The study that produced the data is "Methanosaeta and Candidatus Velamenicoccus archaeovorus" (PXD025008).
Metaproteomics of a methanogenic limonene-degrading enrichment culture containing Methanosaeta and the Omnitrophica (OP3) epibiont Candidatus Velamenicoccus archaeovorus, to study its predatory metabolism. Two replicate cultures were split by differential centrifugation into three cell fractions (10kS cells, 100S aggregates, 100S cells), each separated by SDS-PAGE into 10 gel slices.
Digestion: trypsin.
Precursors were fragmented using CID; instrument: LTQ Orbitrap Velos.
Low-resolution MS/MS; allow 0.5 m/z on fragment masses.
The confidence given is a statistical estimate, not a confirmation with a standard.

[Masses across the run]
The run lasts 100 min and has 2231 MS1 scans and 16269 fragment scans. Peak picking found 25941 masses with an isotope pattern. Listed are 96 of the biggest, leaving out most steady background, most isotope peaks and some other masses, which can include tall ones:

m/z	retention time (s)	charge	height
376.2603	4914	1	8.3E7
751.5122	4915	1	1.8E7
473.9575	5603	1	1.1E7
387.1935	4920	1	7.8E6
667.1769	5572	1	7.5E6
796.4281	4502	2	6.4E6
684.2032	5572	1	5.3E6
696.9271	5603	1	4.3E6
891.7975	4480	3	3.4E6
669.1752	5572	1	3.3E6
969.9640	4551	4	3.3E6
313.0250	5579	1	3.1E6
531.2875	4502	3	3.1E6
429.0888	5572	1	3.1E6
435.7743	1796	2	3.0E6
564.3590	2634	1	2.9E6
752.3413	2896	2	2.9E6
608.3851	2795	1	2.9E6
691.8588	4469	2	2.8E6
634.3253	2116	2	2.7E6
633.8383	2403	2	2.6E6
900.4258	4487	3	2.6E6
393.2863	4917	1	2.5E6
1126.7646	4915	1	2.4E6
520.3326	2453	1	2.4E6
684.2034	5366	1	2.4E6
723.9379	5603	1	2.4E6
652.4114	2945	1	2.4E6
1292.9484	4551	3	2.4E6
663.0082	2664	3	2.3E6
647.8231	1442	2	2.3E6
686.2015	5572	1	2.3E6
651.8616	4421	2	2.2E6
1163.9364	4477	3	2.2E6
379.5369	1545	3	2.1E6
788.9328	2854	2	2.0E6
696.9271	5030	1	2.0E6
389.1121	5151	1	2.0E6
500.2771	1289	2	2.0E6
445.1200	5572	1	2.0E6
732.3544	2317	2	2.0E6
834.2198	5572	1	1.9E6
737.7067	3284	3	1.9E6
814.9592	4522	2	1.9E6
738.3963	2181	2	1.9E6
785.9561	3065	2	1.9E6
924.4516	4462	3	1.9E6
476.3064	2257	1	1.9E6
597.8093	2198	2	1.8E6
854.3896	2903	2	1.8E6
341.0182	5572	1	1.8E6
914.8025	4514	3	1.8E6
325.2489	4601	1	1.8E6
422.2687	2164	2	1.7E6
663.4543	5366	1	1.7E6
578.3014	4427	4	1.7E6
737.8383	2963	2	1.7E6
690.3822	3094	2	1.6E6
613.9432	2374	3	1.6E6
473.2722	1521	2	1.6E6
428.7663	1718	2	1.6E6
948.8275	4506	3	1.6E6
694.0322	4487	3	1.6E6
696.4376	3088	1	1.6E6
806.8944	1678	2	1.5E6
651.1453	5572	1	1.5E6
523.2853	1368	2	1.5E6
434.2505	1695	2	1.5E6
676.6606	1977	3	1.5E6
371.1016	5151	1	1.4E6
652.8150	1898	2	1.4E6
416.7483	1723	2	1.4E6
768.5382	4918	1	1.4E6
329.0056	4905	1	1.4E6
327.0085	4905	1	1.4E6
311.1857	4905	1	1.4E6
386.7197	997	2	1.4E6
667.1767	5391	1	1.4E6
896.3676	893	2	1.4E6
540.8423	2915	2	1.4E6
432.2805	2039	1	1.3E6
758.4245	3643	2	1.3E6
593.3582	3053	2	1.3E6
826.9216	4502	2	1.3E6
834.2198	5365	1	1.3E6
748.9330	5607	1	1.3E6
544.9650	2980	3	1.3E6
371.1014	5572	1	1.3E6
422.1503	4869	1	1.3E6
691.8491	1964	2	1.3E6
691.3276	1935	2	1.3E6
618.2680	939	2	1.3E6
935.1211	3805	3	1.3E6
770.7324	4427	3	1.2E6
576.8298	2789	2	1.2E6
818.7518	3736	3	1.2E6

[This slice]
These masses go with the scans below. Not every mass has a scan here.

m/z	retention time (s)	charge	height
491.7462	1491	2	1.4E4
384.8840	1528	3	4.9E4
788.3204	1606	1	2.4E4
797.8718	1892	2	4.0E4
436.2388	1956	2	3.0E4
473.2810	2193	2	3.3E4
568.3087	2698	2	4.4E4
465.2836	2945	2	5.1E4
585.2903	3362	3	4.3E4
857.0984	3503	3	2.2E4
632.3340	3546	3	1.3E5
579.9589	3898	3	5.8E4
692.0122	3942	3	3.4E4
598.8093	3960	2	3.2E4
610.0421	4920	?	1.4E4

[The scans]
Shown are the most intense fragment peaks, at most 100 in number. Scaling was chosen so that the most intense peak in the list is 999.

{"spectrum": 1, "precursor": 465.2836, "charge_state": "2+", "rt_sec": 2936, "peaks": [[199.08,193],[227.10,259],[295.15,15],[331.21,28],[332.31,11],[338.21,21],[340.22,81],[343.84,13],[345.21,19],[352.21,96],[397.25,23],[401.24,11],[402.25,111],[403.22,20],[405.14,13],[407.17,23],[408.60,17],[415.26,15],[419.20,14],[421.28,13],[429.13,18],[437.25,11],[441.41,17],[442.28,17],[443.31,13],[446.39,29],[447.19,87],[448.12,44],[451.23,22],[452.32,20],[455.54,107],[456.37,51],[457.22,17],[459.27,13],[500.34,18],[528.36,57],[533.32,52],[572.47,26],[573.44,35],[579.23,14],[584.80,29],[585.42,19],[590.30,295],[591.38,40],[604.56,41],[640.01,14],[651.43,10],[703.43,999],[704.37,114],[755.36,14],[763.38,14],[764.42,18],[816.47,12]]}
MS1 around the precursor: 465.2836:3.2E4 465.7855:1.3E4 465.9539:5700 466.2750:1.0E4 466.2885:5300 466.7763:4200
Ranked matches:
  LILGMGGIR (confidence 0.99)
Labelled peaks: 402.25 y4 | 533.32 y5 | 590.30 y6 | 703.43 y7 | 352.21 y7^2+ | 227.10 b2 | 340.22 b3 | 397.25 b4 | 528.36 b5 | 199.08 a2 | 403.22 y4 iso1 | 591.38 y6 iso1 | 704.37 y7 iso1

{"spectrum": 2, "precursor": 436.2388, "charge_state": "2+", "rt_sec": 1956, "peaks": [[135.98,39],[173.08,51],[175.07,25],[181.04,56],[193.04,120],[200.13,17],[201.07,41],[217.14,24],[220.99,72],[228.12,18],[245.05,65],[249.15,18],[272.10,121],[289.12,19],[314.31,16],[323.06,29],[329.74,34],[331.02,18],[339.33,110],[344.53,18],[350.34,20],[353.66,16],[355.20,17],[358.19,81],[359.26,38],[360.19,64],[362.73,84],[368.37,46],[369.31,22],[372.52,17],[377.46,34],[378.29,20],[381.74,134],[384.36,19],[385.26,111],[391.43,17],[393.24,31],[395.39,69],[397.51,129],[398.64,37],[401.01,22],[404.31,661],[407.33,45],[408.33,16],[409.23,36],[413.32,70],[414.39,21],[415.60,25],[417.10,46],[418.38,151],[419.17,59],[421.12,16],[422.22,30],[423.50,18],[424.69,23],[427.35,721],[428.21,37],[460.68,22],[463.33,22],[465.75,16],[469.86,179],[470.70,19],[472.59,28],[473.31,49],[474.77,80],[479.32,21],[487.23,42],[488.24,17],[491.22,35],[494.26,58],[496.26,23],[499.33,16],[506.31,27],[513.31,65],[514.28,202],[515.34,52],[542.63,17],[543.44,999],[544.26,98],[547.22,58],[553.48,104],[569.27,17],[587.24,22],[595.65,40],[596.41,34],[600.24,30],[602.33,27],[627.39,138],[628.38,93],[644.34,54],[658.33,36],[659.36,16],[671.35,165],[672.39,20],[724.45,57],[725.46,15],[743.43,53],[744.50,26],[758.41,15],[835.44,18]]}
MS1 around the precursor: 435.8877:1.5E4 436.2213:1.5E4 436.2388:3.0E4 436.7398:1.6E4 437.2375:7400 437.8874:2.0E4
Ranked matches:
  M(ox)PLELPR (confidence 0.99)
Labelled peaks: 175.07 y1 | 272.10 y2 | 385.26 y3 | 514.28 y4 | 627.39 y5 | 724.45 y6 | 362.73 y6^2+ | 245.05 b2 | 358.19 b3 | 487.23 b4 | 600.24 b5 | 496.26 y4-18 | 217.14 a2 | 427.35 precursor-18^2+ | 488.24 b4 iso1 | 515.34 y4 iso1 | 725.46 y6 iso1

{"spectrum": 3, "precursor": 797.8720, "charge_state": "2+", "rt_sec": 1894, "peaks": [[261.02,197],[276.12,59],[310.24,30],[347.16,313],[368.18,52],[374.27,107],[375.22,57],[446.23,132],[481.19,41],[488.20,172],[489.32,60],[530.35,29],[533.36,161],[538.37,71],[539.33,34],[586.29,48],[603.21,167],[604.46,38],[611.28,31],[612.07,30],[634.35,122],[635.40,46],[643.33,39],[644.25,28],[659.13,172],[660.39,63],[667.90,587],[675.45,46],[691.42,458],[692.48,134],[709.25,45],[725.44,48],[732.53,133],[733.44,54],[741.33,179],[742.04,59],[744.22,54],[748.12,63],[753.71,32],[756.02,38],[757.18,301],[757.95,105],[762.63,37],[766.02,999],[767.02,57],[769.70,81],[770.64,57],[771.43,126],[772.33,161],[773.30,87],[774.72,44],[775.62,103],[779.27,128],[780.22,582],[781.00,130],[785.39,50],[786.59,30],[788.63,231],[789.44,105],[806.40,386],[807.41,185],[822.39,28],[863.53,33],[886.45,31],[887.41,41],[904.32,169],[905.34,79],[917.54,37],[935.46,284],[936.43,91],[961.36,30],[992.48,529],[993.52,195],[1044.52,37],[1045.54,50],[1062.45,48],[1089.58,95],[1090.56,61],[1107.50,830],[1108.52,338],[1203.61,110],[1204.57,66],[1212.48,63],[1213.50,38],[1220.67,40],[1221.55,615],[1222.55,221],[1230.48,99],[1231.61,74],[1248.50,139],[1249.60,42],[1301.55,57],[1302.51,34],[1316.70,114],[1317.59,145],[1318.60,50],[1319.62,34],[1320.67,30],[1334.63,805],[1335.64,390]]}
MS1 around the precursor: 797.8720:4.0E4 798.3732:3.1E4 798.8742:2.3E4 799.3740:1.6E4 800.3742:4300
Ranked matches: not identified

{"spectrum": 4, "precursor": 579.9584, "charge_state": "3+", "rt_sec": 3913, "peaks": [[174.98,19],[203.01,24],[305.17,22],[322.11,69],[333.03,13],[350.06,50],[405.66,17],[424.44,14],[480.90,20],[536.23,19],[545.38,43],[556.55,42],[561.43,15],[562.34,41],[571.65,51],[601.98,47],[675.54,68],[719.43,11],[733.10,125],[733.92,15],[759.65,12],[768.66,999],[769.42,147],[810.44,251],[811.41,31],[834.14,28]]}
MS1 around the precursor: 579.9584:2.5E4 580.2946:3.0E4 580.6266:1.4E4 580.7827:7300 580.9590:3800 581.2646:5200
Ranked matches:
  AMADFLEIKGENPFR (confidence 0.99)
Labelled peaks: 322.11 y2 | 480.90 y8^2+ | 545.38 y9^2+ | 601.98 y10^2+ | 675.54 y11^2+ | 733.10 y12^2+ | 768.66 y13^2+ | 834.14 y14^2+ | 556.55 y14^3+ | 203.01 b2 | 305.17 y2-17

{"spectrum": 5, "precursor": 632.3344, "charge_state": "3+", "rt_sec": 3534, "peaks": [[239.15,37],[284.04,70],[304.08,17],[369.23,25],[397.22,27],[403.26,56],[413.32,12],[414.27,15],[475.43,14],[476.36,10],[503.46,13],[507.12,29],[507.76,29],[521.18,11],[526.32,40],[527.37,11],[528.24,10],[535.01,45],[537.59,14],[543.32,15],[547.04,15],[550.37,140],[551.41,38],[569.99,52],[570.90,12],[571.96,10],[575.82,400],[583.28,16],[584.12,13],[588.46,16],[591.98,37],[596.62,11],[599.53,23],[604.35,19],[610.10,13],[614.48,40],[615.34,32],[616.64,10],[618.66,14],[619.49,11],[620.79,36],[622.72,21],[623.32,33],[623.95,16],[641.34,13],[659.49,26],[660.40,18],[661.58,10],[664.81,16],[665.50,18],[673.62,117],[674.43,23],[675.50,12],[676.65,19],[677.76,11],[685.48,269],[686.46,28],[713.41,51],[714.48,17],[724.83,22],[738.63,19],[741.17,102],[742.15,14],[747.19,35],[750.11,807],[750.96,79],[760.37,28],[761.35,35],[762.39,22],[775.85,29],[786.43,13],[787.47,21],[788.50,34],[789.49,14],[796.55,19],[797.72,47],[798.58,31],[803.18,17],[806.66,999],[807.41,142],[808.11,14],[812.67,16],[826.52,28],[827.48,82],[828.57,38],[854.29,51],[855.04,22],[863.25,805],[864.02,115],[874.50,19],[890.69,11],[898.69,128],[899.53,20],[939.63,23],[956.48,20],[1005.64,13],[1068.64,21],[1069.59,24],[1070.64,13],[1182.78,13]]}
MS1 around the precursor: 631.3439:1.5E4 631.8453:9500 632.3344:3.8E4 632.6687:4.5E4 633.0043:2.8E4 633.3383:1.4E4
Ranked matches:
  VAILEDGKLENYFVER (confidence 0.99)
Labelled peaks: 403.26 y3 | 550.37 y4 | 713.41 y5 | 827.48 y6 | 956.48 y7 | 1069.59 y8 | 685.48 y11^2+ | 750.11 y12^2+ | 806.66 y13^2+ | 863.25 y14^2+ | 575.82 y14^3+ | 898.69 y15^2+ | 397.22 b4 | 826.52 b8 | 939.63 b9 | 1068.64 b10 | 535.01 b10^2+ | 591.98 b11^2+ | 673.62 b12^2+ | 741.17 y12-18^2+ | 623.32 b6-18 | 551.41 y4 iso1 | 714.48 y5 iso1 | 828.57 y6 iso1 | 1070.64 y8 iso1

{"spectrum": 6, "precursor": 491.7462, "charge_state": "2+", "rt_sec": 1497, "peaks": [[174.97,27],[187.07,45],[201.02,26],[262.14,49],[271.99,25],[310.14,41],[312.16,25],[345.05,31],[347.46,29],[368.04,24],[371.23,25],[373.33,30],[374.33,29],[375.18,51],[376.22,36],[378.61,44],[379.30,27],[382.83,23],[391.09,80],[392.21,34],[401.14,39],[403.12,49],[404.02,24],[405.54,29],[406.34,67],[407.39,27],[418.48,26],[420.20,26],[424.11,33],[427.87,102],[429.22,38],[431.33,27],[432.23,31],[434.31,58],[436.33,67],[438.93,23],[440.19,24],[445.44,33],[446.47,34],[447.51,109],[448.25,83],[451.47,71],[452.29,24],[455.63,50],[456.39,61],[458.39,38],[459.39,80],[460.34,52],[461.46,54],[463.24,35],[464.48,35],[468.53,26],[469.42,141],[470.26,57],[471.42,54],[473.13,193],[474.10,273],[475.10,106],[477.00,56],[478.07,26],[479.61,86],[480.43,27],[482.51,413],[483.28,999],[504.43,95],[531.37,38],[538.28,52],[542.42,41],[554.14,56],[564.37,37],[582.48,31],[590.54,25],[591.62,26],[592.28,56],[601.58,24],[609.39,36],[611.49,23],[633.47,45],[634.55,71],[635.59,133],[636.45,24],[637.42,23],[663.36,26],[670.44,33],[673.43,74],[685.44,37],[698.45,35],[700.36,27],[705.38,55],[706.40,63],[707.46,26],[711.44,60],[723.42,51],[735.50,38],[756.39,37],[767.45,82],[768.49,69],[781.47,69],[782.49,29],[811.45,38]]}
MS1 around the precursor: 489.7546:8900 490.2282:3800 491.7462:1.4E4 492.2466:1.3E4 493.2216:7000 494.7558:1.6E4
Ranked matches: no confident match

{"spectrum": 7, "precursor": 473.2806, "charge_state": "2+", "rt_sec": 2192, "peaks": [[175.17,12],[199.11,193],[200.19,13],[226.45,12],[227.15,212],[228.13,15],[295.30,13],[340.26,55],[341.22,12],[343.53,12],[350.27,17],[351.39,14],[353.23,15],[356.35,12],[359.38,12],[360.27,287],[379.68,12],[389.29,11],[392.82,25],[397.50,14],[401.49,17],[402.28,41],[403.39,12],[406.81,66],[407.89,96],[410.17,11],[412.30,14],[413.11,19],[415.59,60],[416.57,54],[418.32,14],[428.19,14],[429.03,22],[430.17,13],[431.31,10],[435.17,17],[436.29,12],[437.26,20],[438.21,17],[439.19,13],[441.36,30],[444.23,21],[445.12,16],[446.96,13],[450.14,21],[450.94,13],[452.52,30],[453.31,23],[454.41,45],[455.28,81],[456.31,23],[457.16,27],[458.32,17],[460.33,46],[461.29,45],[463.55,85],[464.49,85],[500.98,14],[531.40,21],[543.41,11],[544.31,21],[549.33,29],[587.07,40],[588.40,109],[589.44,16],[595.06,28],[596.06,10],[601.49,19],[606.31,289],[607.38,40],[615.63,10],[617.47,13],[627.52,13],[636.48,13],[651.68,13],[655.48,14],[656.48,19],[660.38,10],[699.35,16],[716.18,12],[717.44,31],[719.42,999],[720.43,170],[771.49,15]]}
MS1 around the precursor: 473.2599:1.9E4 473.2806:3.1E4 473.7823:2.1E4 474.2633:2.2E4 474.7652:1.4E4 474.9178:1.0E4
Against scan 1, this peptide measures about 15.99 Da heavier. Shared peaks include that scan's b2, b3 and y4. Moved by the same mass, divided by the ion's charge: that scan's b5 to 544.31, y5 to 549.33, y6 to 606.31, y7 to 719.42, y7^2+ to 360.27.
Ranked matches:
  LILGM(ox)GGIR (confidence 0.99)
Labelled peaks: 402.28 y4 | 549.33 y5 | 606.31 y6 | 719.42 y7 | 360.27 y7^2+ | 227.15 b2 | 340.26 b3 | 544.31 b5 | 199.11 a2 | 464.49 precursor-18^2+ | 403.39 y4 iso1 | 607.38 y6 iso1 | 720.43 y7 iso1

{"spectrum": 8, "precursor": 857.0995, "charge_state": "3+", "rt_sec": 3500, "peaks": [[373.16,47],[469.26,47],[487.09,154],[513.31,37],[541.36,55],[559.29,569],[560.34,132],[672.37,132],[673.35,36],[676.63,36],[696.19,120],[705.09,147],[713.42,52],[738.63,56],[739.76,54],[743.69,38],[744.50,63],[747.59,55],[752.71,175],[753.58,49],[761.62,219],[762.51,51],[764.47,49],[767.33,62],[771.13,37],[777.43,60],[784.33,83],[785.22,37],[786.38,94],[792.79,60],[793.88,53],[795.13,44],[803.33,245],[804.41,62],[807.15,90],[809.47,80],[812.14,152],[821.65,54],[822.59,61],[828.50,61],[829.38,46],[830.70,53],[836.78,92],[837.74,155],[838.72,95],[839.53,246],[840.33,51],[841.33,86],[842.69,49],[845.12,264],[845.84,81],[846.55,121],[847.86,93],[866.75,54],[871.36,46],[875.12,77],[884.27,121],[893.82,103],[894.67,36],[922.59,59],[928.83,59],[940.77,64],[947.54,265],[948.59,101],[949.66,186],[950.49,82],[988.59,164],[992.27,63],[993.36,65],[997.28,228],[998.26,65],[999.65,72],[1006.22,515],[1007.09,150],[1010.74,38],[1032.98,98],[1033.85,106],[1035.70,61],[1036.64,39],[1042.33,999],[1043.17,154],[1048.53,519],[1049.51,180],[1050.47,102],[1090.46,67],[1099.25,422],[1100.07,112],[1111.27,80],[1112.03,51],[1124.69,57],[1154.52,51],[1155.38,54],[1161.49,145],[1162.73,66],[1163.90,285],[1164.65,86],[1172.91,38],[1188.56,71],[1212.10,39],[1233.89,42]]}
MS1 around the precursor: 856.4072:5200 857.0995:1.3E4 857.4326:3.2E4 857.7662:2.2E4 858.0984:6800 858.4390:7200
Ranked matches:
  NEENPEASKPAQLLTSGMIPLSDK (confidence 0.99)
Labelled peaks: 559.29 y5 | 672.37 y6 | 803.33 y7 | 947.54 y9 | 1048.53 y10 | 1161.49 y11 | 893.82 y17^2+ | 1042.33 y20^2+ | 1099.25 y21^2+ | 1163.90 y22^2+ | 373.16 b3 | 487.09 b4 | 784.33 b7 | 871.36 b8 | 705.09 b13^2+ | 761.62 b14^2+ | 812.14 b15^2+ | 949.66 b18^2+ | 1006.22 b19^2+ | 1111.27 b21^2+ | 1212.10 b23^2+ | 846.55 b16-18^2+ | 786.38 y7-17 or y15^2+ | 560.34 y5 iso1 | 673.35 y6 iso1 | 785.22 b7 iso1 | 804.41 y7 iso1 | 948.59 y9 iso1 | 1049.51 y10 iso1

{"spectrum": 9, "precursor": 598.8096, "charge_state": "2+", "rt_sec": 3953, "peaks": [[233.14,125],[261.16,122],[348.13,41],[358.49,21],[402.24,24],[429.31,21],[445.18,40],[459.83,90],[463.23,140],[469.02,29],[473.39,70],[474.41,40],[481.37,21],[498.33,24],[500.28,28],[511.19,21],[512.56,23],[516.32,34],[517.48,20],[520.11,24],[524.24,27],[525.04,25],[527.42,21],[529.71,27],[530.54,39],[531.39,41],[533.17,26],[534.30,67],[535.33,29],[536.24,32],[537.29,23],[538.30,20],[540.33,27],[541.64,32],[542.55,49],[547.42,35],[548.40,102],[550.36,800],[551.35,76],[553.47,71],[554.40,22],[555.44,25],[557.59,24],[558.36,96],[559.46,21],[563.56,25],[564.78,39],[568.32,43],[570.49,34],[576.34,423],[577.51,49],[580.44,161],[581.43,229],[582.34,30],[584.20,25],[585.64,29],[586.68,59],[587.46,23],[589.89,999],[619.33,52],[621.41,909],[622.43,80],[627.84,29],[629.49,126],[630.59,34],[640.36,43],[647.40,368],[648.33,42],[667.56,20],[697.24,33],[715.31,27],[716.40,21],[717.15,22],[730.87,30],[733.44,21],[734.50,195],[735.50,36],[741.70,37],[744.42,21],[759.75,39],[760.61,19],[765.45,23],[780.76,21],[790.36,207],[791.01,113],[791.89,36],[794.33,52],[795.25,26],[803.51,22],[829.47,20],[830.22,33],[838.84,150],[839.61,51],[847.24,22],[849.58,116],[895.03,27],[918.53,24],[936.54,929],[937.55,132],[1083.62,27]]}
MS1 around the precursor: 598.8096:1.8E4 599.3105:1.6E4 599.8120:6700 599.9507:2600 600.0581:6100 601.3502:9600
Ranked matches:
  LFSDIAPMFR (confidence 0.99)
Labelled peaks: 550.36 y4 | 621.41 y5 | 734.50 y6 | 849.58 y7 | 936.54 y8 | 1083.62 y9 | 261.16 b2 | 463.23 b4 | 576.34 b5 | 647.40 b6 | 744.42 b7 | 918.53 y8-18 | 459.83 y8-18^2+ | 445.18 b4-18 | 558.36 b5-18 | 629.49 b6-18 | 233.14 a2 | 548.40 a5 | 589.89 precursor-18^2+ | 551.35 y4 iso1 | 559.46 b5-18 iso1 | 577.51 b5 iso1 | 622.43 y5 iso1 | 630.59 b6-18 iso1 | 648.33 b6 iso1 | 735.50 y6 iso1 | 937.55 y8 iso1

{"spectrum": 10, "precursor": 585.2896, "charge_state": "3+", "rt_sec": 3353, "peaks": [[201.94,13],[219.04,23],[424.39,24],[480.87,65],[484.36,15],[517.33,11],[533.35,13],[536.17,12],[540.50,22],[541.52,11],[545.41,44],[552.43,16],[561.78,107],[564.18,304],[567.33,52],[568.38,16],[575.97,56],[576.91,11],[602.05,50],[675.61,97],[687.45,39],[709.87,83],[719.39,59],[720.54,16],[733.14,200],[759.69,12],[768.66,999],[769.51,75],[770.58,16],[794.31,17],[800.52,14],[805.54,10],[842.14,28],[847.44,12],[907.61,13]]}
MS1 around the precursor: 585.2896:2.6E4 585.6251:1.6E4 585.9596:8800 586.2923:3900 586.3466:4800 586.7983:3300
Compared with scan 4, this peptide measures about 15.99 Da heavier. Shared peaks include that scan's y8^2+, y9^2+, y10^2+, y11^2+, y12^2+ and y13^2+. Moved by the same mass, divided by the ion's charge: scan 4's b2 to 219.04, y14^2+ to 842.14, y14^3+ to 561.78.
Ranked matches:
  AM(ox)ADFLEIKGENPFR (confidence 0.99)
Labelled peaks: 719.39 y6 | 424.39 y7^2+ | 480.87 y8^2+ | 545.41 y9^2+ | 602.05 y10^2+ | 675.61 y11^2+ | 733.14 y12^2+ | 768.66 y13^2+ | 842.14 y14^2+ | 561.78 y14^3+ | 219.04 b2 | 720.54 y6 iso1

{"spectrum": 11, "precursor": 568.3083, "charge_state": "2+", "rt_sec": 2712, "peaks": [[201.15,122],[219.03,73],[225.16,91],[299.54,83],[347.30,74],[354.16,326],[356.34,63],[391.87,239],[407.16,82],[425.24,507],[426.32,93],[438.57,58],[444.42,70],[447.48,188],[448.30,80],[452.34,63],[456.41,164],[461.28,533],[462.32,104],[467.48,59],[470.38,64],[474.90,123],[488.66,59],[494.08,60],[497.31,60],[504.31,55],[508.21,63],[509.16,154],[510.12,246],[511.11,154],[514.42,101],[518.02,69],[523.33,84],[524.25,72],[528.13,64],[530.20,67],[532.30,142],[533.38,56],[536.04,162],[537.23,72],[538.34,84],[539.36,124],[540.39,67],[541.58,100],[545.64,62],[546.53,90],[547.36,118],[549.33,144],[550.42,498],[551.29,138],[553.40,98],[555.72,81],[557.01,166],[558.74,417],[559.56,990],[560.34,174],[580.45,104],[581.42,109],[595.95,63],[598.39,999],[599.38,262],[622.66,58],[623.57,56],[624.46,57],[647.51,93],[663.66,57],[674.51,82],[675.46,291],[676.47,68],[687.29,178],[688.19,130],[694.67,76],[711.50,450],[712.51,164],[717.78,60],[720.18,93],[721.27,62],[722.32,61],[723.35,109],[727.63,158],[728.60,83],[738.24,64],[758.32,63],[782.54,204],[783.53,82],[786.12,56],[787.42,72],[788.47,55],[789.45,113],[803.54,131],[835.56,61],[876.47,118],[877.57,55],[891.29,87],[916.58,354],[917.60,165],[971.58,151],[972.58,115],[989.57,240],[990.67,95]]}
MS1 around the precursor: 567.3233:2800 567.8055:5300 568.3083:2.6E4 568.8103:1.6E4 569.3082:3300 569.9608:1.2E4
Ranked matches:
  (pyro)-QLEALHNSLK (confidence 0.99)
Labelled peaks: 347.30 y3 | 461.28 y4 | 598.39 y5 | 711.50 y6 | 356.34 y6^2+ | 782.54 y7 | 391.87 y7^2+ | 456.41 y8^2+ | 225.16 b2 | 354.16 b3 | 425.24 b4 | 538.34 b5 | 675.46 b6 | 789.45 b7 | 876.47 b8 | 989.57 b9 | 407.16 b4-18 | 971.58 b9-18 | 559.56 precursor-18^2+ | 426.32 b4 iso1 | 462.32 y4 iso1 | 599.38 y5 iso1 | 676.47 b6 iso1 | 712.51 y6 iso1 | 783.53 y7 iso1 | 877.57 b8 iso1 | 990.67 b9 iso1

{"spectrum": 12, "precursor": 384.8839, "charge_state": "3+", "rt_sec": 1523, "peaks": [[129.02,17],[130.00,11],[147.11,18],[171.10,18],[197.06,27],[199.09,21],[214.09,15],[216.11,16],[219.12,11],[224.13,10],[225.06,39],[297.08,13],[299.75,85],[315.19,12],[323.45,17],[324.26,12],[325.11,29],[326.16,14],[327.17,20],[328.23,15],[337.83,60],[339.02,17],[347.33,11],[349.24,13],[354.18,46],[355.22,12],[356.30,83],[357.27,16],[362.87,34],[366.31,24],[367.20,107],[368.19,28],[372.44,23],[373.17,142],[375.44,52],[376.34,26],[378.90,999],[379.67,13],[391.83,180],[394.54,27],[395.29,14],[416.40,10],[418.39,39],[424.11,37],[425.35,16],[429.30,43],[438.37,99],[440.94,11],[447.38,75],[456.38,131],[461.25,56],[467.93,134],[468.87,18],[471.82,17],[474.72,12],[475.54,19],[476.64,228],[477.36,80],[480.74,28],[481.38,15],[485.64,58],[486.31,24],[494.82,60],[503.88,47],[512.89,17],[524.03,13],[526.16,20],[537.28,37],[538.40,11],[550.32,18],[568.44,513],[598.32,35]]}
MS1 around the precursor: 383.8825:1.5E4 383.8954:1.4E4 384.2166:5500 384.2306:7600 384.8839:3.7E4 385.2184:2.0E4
Compared with scan 11, this peptide measures about 17.03 Da heavier. The peaks in common include scan 11's y4, y5, y6^2+, y7^2+ and y8^2+.
Ranked matches:
  QLEALHNSLK (confidence 0.99)
Labelled peaks: 461.25 y4 | 598.32 y5 | 299.75 y5^2+ | 356.30 y6^2+ | 391.83 y7^2+ | 456.38 y8^2+ | 354.18 b3-17 | 438.37 b8-18^2+ | 378.90 precursor-18^3+ | 355.22 b3-17 iso1

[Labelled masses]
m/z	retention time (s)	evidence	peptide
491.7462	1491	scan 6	no label
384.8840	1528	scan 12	QLEALHNSLK
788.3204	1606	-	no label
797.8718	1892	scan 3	no label
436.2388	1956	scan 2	M(ox)PLELPR
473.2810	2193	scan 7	LILGM(ox)GGIR
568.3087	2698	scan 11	(pyro)-QLEALHNSLK
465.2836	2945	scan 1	LILGMGGIR
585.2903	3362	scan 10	AM(ox)ADFLEIKGENPFR
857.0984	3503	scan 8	NEENPEASKPAQLLTSGMIPLSDK
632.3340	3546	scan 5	VAILEDGKLENYFVER
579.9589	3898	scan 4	AMADFLEIKGENPFR
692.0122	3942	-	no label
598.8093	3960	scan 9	LFSDIAPMFR
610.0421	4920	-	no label